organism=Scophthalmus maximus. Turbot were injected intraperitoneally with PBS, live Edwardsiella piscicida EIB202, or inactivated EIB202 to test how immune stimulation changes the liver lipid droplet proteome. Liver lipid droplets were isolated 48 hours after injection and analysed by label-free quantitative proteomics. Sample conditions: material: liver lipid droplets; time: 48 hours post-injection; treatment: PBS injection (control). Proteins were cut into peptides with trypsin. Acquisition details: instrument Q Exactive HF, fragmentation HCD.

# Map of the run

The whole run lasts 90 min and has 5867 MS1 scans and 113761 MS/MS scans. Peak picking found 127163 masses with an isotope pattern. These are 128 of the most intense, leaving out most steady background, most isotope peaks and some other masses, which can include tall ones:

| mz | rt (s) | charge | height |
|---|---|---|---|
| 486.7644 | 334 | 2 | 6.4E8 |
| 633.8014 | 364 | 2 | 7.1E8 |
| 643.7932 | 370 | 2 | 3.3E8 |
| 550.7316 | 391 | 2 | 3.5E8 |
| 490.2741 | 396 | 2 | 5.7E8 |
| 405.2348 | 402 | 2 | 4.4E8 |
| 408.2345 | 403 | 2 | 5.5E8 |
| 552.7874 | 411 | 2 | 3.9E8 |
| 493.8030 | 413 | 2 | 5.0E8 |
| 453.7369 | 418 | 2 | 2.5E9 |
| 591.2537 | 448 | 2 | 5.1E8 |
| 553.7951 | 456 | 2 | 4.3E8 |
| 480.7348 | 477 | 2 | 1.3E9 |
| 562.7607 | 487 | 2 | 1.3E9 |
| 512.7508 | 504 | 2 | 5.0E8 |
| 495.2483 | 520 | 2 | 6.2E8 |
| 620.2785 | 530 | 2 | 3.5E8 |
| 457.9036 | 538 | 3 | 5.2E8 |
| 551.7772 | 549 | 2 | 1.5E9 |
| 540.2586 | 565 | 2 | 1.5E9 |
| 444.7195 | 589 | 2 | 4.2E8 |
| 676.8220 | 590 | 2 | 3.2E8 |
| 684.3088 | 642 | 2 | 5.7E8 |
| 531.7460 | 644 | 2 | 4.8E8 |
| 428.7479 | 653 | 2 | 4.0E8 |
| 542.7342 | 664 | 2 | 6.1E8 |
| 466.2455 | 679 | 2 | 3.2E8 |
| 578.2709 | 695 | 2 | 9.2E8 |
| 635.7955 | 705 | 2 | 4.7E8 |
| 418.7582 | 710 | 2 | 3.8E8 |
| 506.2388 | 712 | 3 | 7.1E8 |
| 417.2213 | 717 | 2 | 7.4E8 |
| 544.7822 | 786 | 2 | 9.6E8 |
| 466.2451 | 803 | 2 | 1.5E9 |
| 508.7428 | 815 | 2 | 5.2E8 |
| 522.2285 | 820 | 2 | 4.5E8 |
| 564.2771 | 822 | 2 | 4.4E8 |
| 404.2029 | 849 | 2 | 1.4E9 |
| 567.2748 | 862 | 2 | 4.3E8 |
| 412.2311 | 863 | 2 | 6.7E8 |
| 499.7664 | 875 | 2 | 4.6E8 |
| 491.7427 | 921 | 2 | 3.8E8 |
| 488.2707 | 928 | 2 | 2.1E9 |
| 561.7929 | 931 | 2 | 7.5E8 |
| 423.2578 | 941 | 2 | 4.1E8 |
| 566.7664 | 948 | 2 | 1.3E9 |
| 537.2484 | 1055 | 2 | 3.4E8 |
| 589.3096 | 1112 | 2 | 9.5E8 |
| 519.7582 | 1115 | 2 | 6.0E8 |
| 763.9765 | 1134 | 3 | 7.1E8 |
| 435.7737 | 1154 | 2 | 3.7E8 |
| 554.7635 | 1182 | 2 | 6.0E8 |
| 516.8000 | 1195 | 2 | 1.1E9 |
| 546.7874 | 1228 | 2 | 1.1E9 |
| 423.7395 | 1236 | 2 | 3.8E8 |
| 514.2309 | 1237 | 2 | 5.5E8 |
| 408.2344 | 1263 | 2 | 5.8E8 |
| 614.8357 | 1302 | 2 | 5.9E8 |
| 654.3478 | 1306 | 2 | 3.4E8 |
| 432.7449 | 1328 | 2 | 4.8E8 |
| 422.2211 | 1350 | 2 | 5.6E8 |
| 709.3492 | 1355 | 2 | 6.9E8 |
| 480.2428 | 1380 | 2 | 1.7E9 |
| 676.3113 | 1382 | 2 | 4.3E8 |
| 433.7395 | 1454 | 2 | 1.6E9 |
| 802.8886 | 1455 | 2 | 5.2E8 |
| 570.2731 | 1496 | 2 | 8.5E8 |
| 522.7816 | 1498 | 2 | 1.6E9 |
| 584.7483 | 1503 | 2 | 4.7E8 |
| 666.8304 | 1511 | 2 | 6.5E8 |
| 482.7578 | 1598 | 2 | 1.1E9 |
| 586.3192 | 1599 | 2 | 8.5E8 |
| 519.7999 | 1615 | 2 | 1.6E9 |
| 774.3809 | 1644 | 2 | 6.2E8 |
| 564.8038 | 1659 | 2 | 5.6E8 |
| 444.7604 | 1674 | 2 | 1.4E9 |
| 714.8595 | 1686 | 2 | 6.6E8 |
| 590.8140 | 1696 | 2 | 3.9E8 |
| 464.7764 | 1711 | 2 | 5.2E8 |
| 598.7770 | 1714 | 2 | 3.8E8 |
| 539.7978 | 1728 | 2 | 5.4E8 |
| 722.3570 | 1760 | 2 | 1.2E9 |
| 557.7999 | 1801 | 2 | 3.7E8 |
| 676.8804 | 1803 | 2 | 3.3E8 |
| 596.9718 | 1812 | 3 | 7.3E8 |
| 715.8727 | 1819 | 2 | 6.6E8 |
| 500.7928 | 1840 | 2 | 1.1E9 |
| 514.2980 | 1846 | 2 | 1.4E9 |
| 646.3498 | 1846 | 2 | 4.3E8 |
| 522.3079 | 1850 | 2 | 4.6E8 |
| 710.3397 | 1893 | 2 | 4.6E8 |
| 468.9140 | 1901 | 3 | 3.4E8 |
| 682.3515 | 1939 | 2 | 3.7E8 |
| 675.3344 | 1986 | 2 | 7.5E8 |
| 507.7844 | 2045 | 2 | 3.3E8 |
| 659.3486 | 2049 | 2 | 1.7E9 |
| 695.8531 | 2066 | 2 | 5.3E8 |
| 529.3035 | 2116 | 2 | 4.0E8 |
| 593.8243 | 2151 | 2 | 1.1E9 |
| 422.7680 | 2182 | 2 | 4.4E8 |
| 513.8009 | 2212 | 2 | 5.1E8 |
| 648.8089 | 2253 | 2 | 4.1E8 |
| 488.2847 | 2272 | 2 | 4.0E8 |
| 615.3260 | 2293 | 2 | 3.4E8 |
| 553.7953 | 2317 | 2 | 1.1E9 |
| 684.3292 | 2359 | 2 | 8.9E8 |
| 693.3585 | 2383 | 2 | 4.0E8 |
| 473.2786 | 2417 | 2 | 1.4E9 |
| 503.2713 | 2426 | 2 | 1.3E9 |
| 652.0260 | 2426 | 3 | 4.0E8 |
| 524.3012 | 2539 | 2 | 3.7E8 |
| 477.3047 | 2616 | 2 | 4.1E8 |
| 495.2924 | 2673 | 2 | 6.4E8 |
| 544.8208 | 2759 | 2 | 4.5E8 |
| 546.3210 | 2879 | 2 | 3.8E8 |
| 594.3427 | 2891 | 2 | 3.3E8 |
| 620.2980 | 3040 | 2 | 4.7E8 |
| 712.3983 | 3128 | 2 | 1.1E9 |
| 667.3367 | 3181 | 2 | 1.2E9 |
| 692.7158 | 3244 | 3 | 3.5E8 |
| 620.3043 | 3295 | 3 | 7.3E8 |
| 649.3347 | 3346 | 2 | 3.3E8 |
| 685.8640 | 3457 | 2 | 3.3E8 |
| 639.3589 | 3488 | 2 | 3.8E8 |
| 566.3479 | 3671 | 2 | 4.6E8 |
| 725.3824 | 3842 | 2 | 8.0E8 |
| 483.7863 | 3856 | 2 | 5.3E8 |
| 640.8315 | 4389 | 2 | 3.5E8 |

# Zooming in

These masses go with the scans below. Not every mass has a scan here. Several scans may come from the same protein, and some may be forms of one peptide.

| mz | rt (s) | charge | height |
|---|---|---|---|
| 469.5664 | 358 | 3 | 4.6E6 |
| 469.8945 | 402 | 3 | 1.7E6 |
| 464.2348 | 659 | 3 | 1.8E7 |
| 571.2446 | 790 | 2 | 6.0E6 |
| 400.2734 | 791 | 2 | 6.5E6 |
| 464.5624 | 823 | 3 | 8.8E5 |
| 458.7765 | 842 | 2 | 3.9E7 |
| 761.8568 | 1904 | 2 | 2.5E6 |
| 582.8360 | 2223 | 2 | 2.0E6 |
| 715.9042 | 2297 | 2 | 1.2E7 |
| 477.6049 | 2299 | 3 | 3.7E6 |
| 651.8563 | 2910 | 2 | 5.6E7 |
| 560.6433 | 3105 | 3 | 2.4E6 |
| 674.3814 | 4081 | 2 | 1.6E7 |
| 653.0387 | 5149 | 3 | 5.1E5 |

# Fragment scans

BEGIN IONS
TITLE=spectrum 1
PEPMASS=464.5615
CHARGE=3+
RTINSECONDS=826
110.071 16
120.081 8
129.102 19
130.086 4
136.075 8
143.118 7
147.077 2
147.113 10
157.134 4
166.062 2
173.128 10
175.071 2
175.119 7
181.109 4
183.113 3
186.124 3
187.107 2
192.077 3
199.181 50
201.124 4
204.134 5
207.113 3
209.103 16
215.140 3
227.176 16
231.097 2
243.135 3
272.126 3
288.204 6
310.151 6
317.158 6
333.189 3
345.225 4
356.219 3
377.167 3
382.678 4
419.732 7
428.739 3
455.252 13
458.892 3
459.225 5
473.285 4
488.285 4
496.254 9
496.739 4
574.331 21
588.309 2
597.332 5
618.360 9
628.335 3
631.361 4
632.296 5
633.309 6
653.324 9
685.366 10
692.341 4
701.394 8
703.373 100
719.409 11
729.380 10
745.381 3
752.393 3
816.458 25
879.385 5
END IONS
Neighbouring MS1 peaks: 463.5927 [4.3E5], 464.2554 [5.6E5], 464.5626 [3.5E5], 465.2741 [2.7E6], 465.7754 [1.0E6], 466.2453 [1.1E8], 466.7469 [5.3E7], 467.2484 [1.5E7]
Peptide candidates:
1. KGDVLN[Deamidated]MHYTGR - 0.90
Source protein: peptidylprolyl isomerase (F2P81_005352, A0A2U9C4F6)
Annotation: 110.071 H immonium | 496.254 y4 | 136.075 Y immonium | 175.119 y1 | 317.158 y5^2 | 633.309 y5 | 632.296 y11^2 | 459.225 precursor-NH3^3 isotope | 879.385 y7 | 496.739 y8^2 | 382.678 y6^2 | 458.892 precursor-NH3^3 | 333.189 y3 | 628.335 b6 | 186.124 b2

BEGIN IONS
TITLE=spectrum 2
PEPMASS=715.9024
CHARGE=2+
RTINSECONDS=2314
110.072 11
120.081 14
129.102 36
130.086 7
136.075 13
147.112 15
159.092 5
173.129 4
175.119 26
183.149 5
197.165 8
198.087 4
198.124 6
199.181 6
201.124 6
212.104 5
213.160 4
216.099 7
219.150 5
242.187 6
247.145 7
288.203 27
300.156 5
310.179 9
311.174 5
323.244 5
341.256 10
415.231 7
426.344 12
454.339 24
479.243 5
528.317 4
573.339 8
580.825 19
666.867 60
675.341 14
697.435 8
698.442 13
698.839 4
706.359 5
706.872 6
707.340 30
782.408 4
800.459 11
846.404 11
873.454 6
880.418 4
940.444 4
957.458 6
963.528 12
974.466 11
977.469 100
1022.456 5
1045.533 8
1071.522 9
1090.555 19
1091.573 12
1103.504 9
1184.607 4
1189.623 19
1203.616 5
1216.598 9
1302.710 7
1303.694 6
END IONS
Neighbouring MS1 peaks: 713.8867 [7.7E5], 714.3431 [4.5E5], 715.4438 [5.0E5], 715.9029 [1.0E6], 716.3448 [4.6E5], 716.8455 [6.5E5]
Peptide candidates:
1. KLVIPAELGYGDR - 0.99
Source protein: peptidylprolyl isomerase (F2P81_005352, A0A2U9C4F6)
Annotation: 977.469 y9 | 175.119 y1 | 454.339 b4 | 1090.555 y10 | 1189.623 y11 | 136.075 Y immonium | 426.344 a4 | 341.256 b3 | 1302.710 y12 | 242.187 b2 | 300.156 int ELG | 323.244 b3-H2O | 880.418 y8

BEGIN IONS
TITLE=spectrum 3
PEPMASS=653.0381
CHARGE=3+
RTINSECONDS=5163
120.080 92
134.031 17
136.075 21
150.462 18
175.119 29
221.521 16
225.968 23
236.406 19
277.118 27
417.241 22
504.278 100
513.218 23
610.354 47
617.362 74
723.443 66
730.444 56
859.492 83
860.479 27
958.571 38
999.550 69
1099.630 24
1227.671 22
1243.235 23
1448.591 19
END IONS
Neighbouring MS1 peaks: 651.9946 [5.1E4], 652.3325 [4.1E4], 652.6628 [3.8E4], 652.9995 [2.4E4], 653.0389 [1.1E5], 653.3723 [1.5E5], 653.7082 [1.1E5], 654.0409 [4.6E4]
Peptide candidates:
1. IPGGATLIFEVELLSIER - 0.99
Source protein: peptidylprolyl isomerase (F2P81_005352, A0A2U9C4F6)
Annotation: 504.278 y4 | 120.080 F immonium | 859.492 y7 | 617.362 y5 | 999.550 b10 | 723.443 b8 | 730.444 y6 | 610.354 b7 | 958.571 y8 | 175.119 y1 | 277.118 int FE | 1227.671 b12 | 417.241 y3

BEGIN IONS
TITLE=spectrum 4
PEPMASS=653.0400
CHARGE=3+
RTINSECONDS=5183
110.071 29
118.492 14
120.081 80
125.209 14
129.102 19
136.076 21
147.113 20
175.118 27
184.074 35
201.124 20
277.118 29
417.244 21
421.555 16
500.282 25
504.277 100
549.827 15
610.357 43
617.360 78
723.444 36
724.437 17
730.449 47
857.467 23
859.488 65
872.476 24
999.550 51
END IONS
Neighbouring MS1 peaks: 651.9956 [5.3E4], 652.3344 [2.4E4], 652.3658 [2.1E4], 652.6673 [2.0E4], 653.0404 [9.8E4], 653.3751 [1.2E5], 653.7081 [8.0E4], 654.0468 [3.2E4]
The same precursor as scan 3 and at about the same time. Shared peaks include scan 3's b8, b10, y1, y3, y4, y5, y6 and y7.
Peptide candidates:
1. IPGGATLIFEVELLSIER - 0.99
Source protein: peptidylprolyl isomerase (F2P81_005352, A0A2U9C4F6)
Annotation: 504.277 y4 | 120.081 F immonium | 617.360 y5 | 859.488 y7 | 999.550 b10 | 730.449 y6 | 610.357 b7 | 723.444 b8 | 277.118 int FE | 175.118 y1 | 417.244 y3 | 201.124 int LS

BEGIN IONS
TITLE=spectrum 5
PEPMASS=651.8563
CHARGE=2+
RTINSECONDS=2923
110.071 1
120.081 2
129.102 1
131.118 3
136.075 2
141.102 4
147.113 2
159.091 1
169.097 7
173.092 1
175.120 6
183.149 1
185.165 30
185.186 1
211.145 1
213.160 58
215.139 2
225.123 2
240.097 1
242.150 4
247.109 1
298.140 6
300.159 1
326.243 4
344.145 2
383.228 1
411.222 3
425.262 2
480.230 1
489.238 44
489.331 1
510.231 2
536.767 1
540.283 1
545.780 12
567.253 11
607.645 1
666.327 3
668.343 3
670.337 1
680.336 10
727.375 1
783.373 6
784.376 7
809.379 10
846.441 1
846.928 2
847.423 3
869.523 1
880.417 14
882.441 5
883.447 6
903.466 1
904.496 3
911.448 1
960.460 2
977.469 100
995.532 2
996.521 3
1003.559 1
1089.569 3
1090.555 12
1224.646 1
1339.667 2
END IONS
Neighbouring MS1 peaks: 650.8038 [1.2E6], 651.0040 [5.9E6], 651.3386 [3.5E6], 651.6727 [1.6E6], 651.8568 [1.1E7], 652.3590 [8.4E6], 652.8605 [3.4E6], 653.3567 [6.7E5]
Against scan 2, this peptide measures about 128.09 Da lighter. Recurring here: that scan's y1, y8, y9 and y10. Shifted by that mass: that scan's b3 to 213.160 (b2 here), b4 to 326.243 (b3 here).
Peptide candidates:
1. LVIPAELGYGDR - 0.99
Source protein: peptidylprolyl isomerase (F2P81_005352, A0A2U9C4F6)
Annotation: 977.469 y9 | 213.160 b2 | 489.238 y9^2 | 185.165 a2 | 880.417 y8 | 1090.555 y10 | 545.780 y10^2 | 567.253 y5 | 680.336 y6 | 809.379 y7 | 169.097 int PA | 298.140 int PAE | 175.120 y1 | 141.102 int PA-CO | 326.243 b3 | 411.222 int IPAE | 136.075 Y immonium | 510.231 y4 | 183.149 int IP-CO | 211.145 int IP | 480.230 y9-H2O^2
Likely interfering peptide: LQQELDDLLVDQDHLR, charge 3, m/z 650.67; its peaks: 242.150 b2 | 425.262 y3 | 668.343 y5 | 783.373 y6 | 882.441 y7 | 995.532 y8

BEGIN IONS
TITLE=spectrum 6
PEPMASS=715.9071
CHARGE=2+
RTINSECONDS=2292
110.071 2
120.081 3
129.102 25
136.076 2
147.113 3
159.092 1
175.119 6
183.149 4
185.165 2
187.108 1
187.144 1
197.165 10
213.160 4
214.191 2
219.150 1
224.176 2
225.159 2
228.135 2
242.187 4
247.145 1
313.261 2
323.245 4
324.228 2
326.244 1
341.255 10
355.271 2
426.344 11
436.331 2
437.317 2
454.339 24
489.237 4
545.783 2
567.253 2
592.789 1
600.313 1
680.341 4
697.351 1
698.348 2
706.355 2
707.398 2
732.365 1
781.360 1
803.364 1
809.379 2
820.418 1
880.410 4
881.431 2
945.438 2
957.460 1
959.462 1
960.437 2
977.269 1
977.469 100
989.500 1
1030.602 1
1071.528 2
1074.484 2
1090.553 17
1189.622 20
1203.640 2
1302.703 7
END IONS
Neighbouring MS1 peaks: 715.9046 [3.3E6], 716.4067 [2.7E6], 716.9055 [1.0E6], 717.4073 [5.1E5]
The same precursor as scan 2 and at about the same time. Recurring here: scan 2's b3, b4, y1, y8, y9, y10, y11 and y12.
Peptide candidates:
1. KLVIPAELGYGDR - 0.99
Source protein: peptidylprolyl isomerase (F2P81_005352, A0A2U9C4F6)
Annotation: 977.469 y9 | 454.339 b4 | 1189.622 y11 | 1090.553 y10 | 426.344 a4 | 341.255 b3 | 1302.703 y12 | 175.119 y1 | 242.187 b2 | 680.341 y6 | 323.245 b3-H2O | 489.237 y9^2 | 213.160 int LV | 880.410 y8 | 214.191 a2 | 313.261 a3 | 324.228 b3-NH3 | 225.159 b2-NH3 | 185.165 int LV-CO | 436.331 b4-H2O | 224.176 b2-H2O | 567.253 y5 | 437.317 b4-NH3 | 960.437 y9-NH3 | 809.379 y7 | 136.076 Y immonium | 545.783 y10^2 | 326.244 int LVI | 959.462 y9-H2O

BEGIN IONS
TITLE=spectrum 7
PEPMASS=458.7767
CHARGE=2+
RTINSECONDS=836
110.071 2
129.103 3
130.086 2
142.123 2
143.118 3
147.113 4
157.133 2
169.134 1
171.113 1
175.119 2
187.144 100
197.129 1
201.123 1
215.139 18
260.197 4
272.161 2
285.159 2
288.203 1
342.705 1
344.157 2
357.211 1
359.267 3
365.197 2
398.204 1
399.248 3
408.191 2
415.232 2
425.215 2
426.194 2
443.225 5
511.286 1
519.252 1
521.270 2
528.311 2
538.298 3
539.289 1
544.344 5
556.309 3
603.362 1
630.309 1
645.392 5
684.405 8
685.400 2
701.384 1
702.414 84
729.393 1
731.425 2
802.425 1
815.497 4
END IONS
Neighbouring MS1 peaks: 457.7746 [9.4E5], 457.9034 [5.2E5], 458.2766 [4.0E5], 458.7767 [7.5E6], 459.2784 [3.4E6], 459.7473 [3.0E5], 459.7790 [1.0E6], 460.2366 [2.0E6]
Peptide candidates:
1. TLGTGQVIK - 0.99
Source protein: peptidylprolyl isomerase (F2P81_005352, A0A2U9C4F6)
Annotation: 187.144 a2 | 702.414 y7 | 215.139 b2 | 684.405 y7-H2O | 645.392 y6 | 544.344 y5 | 147.113 y1 | 815.497 y8 | 260.197 y2 | 143.118 int LG-CO | 399.248 y8-H2O^2 | 129.103 y1-H2O | 359.267 y3 | 130.086 y1-NH3 | 344.157 int GTGQ | 272.161 b3 | 342.705 y7-H2O^2 | 171.113 int LG | 197.129 b2-H2O

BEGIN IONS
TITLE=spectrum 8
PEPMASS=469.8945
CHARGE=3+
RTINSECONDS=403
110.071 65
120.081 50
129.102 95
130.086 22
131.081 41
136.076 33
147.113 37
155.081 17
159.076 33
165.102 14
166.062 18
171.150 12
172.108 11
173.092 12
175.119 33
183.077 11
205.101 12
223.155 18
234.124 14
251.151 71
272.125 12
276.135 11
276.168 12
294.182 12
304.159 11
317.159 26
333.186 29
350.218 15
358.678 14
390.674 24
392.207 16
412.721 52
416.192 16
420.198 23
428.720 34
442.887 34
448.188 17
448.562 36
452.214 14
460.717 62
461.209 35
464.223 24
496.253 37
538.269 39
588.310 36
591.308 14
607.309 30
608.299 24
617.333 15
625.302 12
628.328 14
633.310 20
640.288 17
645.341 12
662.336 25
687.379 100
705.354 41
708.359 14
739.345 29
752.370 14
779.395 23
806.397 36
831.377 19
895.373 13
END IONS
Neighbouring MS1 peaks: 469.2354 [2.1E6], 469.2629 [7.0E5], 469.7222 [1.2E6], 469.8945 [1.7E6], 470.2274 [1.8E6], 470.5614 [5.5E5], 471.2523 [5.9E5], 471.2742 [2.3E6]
Compared with scan 1, the neutral mass is about 16.00 Da heavier. Recurring here: that scan's b6, y1, y3, y4, y5 and y5^2. Moved by the same mass, divided by the ion's charge: scan 1's y6^2 to 390.674, y7 to 895.373, y11^2 to 640.288.
Peptide candidates:
1. KGDVLN[Deamidated]M[Oxidation]HYTGR - 0.99
Source protein: peptidylprolyl isomerase (F2P81_005352, A0A2U9C4F6)
Annotation: 110.071 H immonium | 496.253 y4 | 448.562 precursor-CH4SO^3 | 175.119 y1 | 136.076 Y immonium | 333.186 y3 | 317.159 y5^2 | 464.223 precursor-NH3^3 | 390.674 y6^2 | 633.310 y5 | 831.377 y7-CH4SO | 640.288 y11^2 | 448.188 y7^2 | 416.192 y7-CH4SO^2 | 358.678 y6-CH4SO^2 | 628.328 b6 | 895.373 y7 | 272.125 int GDV

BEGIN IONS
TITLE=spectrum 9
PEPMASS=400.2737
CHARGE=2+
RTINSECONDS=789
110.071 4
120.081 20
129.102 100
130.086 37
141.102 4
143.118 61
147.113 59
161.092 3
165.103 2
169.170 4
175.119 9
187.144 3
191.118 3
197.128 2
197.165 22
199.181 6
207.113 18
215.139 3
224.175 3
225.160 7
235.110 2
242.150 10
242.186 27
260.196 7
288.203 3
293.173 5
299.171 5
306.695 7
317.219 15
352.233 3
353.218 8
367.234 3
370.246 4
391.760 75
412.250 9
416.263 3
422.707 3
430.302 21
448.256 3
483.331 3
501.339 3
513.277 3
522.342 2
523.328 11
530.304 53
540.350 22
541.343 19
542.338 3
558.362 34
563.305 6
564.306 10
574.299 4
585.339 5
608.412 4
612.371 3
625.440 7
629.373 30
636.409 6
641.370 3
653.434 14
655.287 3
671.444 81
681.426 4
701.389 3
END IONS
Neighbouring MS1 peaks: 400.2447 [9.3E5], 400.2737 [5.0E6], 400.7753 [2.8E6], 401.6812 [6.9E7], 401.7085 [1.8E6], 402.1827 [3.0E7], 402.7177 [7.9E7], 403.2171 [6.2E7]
Peptide candidates:
1. KLQIGIK - 0.99
Source protein: peptidylprolyl isomerase (F2P81_005352, A0A2U9C4F6)
Annotation: 129.102 y1-H2O | 671.444 y6 | 391.760 precursor-NH3^2 | 147.113 y1 | 130.086 y1-NH3 | 558.362 y5 | 242.186 b2 | 540.350 b5 | 430.302 y4 | 317.219 y3 | 653.434 b6 | 523.328 b5-NH3 | 242.150 int LQ | 353.218 b3-NH3 | 625.440 a6 | 260.196 y2 | 225.160 b2-NH3 | 636.409 b6-NH3 | 299.171 int QIG | 370.246 b3 | 224.175 b2-H2O | 483.331 b4 | 352.233 b3-H2O | 522.342 b5-H2O

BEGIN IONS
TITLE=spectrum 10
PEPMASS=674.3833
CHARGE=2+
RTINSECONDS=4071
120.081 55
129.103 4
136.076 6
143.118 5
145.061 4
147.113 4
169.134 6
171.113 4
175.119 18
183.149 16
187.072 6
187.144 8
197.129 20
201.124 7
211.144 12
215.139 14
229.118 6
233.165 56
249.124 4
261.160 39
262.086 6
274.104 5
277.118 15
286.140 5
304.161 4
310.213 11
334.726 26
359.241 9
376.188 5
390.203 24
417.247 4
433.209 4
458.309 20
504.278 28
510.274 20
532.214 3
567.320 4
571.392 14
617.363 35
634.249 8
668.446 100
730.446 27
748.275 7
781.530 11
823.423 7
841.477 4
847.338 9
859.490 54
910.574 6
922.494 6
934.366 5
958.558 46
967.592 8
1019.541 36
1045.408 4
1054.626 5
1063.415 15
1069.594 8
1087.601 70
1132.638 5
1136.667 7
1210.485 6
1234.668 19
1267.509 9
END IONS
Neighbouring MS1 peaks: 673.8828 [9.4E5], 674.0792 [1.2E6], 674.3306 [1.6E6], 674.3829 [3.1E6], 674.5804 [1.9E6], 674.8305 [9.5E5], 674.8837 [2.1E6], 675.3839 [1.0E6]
Against scan 3, the neutral mass is about 609.34 Da lighter. Shared peaks include scan 3's y1, y3, y4, y5, y6, y7 and y8. Shifted by that mass: that scan's b10 to 390.203 (b3 here).
Peptide candidates:
1. IFEVELLSIER - 0.99
Source protein: peptidylprolyl isomerase (F2P81_005352, A0A2U9C4F6)
Annotation: 1087.601 y9 | 233.165 a2 | 120.081 F immonium | 859.490 y7 | 958.558 y8 | 261.160 b2 | 617.363 y5 | 504.278 y4 | 730.446 y6 | 390.203 b3 | 1234.668 y10 | 175.119 y1 | 277.118 int FE | 1069.594 y9-H2O | 201.124 int LS | 229.118 int EV | 376.188 int FEV | 249.124 int FE-CO | 304.161 y2 | 417.247 y3 | 841.477 y7-H2O

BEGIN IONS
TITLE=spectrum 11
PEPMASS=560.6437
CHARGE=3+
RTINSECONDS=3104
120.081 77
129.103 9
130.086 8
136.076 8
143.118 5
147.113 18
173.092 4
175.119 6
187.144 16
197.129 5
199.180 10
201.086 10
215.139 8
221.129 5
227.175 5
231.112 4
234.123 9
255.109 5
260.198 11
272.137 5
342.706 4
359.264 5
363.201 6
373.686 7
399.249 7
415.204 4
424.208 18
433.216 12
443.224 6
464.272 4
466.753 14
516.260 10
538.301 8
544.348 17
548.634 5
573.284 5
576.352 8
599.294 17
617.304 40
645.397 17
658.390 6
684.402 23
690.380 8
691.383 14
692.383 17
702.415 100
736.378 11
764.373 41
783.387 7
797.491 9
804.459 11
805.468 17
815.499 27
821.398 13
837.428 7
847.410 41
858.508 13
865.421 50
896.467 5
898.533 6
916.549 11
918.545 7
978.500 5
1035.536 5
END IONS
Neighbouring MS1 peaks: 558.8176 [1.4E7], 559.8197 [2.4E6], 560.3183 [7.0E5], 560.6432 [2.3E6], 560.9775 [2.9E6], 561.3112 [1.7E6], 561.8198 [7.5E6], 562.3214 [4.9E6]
Relative to scan 7, this peptide measures about 763.37 Da heavier. Shared peaks include scan 7's y1, y2, y3, y5, y6, y7 and y8. Moved by the same mass: that scan's b2 to 978.500 (b8 here), b3 to 1035.536 (b9 here).
Peptide candidates:
1. DRPFTFTLGTGQVIK - 0.99
Source protein: peptidylprolyl isomerase (F2P81_005352, A0A2U9C4F6)
Annotation: 702.415 y7 | 120.081 F immonium | 865.421 b7 | 764.373 b6 | 847.410 b7-H2O | 617.304 b5 | 815.499 y8 | 684.402 y7-H2O | 424.208 b7-H2O^2 | 147.113 y1 | 599.294 b5-H2O | 645.397 y6 | 544.348 y5 | 187.144 int TL-CO | 433.216 b7^2 | 736.378 a6 | 260.198 y2 | 916.549 y9 | 516.260 b4 | 129.103 y1-H2O | 797.491 y8-H2O | 130.086 y1-NH3 | 215.139 int TL | 373.686 b6-H2O^2 | 837.428 a7 | 399.249 y8-H2O^2 | 898.533 y9-H2O | 978.500 b8 | 359.264 y3 | 255.109 b2-NH3 | 272.137 b2 | 197.129 int TL-H2O | 1035.536 b9 | 342.706 y7-H2O^2

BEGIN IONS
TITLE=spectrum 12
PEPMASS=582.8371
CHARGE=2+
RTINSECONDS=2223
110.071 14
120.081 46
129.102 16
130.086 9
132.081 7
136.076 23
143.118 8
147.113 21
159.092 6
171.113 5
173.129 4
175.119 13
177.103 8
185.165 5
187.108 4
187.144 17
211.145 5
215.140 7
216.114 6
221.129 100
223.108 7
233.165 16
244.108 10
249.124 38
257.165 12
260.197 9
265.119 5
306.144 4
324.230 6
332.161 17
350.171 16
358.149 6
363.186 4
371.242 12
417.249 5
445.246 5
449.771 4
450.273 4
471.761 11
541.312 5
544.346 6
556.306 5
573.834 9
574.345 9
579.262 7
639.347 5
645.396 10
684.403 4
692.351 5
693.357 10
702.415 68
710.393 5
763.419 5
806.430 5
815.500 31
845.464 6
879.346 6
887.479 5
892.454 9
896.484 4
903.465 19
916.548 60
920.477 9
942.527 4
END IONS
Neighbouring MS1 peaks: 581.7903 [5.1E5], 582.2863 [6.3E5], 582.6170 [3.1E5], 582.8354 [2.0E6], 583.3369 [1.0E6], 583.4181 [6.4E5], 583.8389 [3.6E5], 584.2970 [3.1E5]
Against scan 7, the neutral mass is about 248.12 Da heavier. The peaks in common include that scan's y1, y2, y5, y6, y7 and y8.
Peptide candidates:
1. TFTLGTGQVIK - 0.99
Source protein: peptidylprolyl isomerase (F2P81_005352, A0A2U9C4F6)
Annotation: 221.129 a2 | 702.415 y7 | 916.548 y9 | 120.081 F immonium | 249.124 b2 | 815.500 y8 | 147.113 y1 | 332.161 b3-H2O | 187.144 int TL-CO | 350.171 b3 | 129.102 y1-H2O | 645.396 y6 | 573.834 precursor-H2O^2 | 260.197 y2 | 130.086 y1-NH3 | 143.118 int LG-CO | 215.140 int TL | 544.346 y5 | 445.246 b4-H2O | 171.113 int LG | 450.273 y9-H2O^2 isotope | 449.771 y9-H2O^2 | 684.403 y7-H2O

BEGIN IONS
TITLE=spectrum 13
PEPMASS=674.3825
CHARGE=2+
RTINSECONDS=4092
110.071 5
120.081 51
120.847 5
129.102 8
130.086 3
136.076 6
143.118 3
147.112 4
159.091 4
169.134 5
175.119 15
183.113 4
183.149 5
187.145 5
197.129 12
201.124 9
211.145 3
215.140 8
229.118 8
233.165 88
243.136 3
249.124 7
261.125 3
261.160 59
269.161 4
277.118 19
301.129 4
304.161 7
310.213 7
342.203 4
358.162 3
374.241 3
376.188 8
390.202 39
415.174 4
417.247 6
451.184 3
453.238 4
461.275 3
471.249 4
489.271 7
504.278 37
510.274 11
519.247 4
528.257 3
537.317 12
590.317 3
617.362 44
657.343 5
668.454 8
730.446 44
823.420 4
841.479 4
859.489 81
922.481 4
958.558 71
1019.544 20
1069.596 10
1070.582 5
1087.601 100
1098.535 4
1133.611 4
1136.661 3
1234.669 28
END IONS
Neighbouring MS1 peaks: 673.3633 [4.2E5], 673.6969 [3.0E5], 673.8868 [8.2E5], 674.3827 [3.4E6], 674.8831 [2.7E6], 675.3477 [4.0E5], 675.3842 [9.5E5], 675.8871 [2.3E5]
The same precursor as scan 10 and at about the same time. Recurring here: that scan's y3, y4, y5, y6, y7, y8, y9 and y10.
Peptide candidates:
1. IFEVELLSIER - 0.99
Source protein: peptidylprolyl isomerase (F2P81_005352, A0A2U9C4F6)
Annotation: 1087.601 y9 | 233.165 a2 | 859.489 y7 | 958.558 y8 | 261.160 b2 | 120.081 F immonium | 617.362 y5 | 730.446 y6 | 390.202 b3 | 504.278 y4 | 1234.669 y10 | 277.118 int FE | 175.119 y1 | 1069.596 y9-H2O | 201.124 int LS | 215.140 int EL-CO | 376.188 int FEV | 229.118 int EV | 489.271 b4 | 249.124 int FE-CO | 304.161 y2 | 417.247 y3 | 1070.582 y9-NH3 | 183.113 int LS-H2O | 841.479 y7-H2O | 342.203 int VEL | 471.249 int EVEL | 461.275 a4 | 243.136 int EL | 358.162 int EVE

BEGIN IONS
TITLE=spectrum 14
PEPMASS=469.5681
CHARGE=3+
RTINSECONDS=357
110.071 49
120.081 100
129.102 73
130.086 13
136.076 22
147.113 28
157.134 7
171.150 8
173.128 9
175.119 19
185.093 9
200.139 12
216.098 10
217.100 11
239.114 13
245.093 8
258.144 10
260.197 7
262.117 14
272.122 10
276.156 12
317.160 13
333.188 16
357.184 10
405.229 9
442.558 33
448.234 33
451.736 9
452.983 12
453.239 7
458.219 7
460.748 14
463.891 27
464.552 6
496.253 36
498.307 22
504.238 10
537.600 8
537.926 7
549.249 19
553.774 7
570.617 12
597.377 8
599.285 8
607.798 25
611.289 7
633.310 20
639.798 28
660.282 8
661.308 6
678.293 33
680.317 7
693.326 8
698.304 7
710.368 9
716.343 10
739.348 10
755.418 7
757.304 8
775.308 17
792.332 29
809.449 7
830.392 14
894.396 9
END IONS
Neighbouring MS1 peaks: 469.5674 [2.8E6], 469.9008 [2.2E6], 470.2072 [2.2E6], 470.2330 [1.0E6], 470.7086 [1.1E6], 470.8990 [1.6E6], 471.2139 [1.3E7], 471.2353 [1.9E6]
Against scan 8, this peptide measures about 0.98 Da lighter. Recurring here: that scan's y1, y3, y4, y5 and y5^2. Shifted by that mass, divided by the ion's charge: that scan's y7 to 894.396, y11^2 to 639.798.
Peptide candidates:
1. KGDVLNM[Oxidation]HYTGR - 0.99
Source protein: peptidylprolyl isomerase (F2P81_005352, A0A2U9C4F6)
Annotation: 110.071 H immonium | 496.253 y4 | 448.234 precursor-CH4SO^3 | 639.798 y11^2 | 463.891 precursor-NH3^3 | 607.798 y11-CH4SO^2 | 136.076 Y immonium | 633.310 y5 | 175.119 y1 | 333.188 y3 | 830.392 y7-CH4SO | 317.160 y5^2 | 272.122 int GDV | 504.238 y8^2 | 716.343 y6-CH4SO | 894.396 y7 | 553.774 y9^2 | 611.289 y10^2

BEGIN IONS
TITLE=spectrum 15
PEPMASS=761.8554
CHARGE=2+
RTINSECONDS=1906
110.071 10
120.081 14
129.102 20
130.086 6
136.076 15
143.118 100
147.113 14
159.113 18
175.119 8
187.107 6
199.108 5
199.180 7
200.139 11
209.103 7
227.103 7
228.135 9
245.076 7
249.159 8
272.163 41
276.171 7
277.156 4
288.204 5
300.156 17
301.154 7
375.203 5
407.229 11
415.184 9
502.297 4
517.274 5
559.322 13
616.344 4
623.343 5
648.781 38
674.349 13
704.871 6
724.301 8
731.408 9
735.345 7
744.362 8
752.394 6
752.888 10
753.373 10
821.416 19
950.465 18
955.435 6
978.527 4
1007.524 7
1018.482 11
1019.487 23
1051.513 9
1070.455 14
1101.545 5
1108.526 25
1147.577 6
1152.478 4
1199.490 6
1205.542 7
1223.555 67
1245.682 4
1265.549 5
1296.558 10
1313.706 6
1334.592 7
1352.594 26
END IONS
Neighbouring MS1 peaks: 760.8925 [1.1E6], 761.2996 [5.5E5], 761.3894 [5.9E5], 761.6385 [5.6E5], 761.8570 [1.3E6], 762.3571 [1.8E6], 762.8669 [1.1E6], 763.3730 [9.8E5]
Peptide candidates:
1. [Carbamidomethyl]-LEDGTEFDSSIPR - 0.65
Source protein: peptidylprolyl isomerase (F2P81_005352, A0A2U9C4F6), if the peptide is right
Annotation: 143.118 a1 | 1223.555 y11 | 272.163 a2 | 1352.594 y12 | 1108.526 y10 | 821.416 y7 | 950.465 y8 | 300.156 b2 | 120.081 F immonium | 559.322 y5 | 674.349 y6 | 415.184 b3 | 1051.513 y9 | 175.119 y1 | 245.076 int ED | 1334.592 y12-H2O | 1205.542 y11-H2O

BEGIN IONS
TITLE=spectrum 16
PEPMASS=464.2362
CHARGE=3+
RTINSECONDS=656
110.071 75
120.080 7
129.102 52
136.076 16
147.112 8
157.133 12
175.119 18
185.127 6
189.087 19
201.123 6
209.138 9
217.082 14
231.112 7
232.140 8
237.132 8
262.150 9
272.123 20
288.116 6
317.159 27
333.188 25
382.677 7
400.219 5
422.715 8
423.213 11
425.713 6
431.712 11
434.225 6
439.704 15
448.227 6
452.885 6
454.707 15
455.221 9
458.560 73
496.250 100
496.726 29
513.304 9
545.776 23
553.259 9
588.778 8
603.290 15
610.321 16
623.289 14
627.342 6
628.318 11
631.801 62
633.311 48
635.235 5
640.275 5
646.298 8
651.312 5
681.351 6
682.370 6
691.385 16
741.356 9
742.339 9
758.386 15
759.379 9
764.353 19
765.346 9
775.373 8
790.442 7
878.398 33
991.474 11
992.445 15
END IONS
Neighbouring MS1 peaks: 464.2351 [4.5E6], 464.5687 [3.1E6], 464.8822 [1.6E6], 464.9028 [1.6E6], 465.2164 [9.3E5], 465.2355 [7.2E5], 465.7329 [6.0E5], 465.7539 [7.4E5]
Relative to scan 1, this peptide measures about 0.98 Da lighter. Shared peaks include scan 1's y1, y3, y4, y5, y5^2 and y6^2. Shifted by that mass, divided by the ion's charge: scan 1's y7 to 878.398, y11^2 to 631.801.
Peptide candidates:
1. KGDVLNMHYTGR - 0.99
Source protein: peptidylprolyl isomerase (F2P81_005352, A0A2U9C4F6)
Annotation: 496.250 y4 | 110.071 H immonium | 458.560 precursor-NH3^3 | 631.801 y11^2 | 633.311 y5 | 878.398 y7 | 317.159 y5^2 | 333.188 y3 | 545.776 y9^2 | 272.123 int GDV | 764.353 y6 | 175.119 y1 | 136.076 Y immonium | 610.321 b6-NH3 | 439.704 y7^2 | 758.386 b7 | 603.290 y10^2 | 623.289 y11-NH3^2 | 991.474 y8 | 513.304 b5 | 741.356 b7-NH3 | 232.140 y2 | 382.677 y6^2 | 627.342 b6 | 448.227 b8^2 | 400.219 b4

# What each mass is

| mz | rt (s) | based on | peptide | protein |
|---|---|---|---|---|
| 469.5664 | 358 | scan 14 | KGDVLNM[Oxidation]HYTGR | peptidylprolyl isomerase (A0A2U9C4F6) |
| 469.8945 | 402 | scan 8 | KGDVLN[Deamidated]M[Oxidation]HYTGR | peptidylprolyl isomerase (A0A2U9C4F6) |
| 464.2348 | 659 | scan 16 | KGDVLNMHYTGR | peptidylprolyl isomerase (A0A2U9C4F6) |
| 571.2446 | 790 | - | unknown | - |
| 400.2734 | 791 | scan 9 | KLQIGIK | peptidylprolyl isomerase (A0A2U9C4F6) |
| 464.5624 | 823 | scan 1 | KGDVLN[Deamidated]MHYTGR | peptidylprolyl isomerase (A0A2U9C4F6) |
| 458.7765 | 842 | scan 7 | TLGTGQVIK | peptidylprolyl isomerase (A0A2U9C4F6) |
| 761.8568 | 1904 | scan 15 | [Carbamidomethyl]-LEDGTEFDSSIPR (uncertain) | peptidylprolyl isomerase (A0A2U9C4F6), if the peptide is right |
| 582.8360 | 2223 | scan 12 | TFTLGTGQVIK | peptidylprolyl isomerase (A0A2U9C4F6) |
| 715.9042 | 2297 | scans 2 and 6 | KLVIPAELGYGDR | peptidylprolyl isomerase (A0A2U9C4F6) |
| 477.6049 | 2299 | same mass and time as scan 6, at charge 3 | KLVIPAELGYGDR | peptidylprolyl isomerase (A0A2U9C4F6) |
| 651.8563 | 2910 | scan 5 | LVIPAELGYGDR | peptidylprolyl isomerase (A0A2U9C4F6) |
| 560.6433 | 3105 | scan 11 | DRPFTFTLGTGQVIK | peptidylprolyl isomerase (A0A2U9C4F6) |
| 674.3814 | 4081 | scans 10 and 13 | IFEVELLSIER | peptidylprolyl isomerase (A0A2U9C4F6) |
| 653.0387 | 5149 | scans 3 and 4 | IPGGATLIFEVELLSIER | peptidylprolyl isomerase (A0A2U9C4F6) |

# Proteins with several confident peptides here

- Scans 1, 2, 3, 4, 5, 6, 7, 8, 9, 10, 11, 12, 13, 14 and 16: 9 peptides of peptidylprolyl isomerase (F2P81_005352, A0A2U9C4F6). These scans cover residues 26-32, 44-55, 69-83, 99-111 and 117-134 of its 138 residues. Scan 15 may belong here too.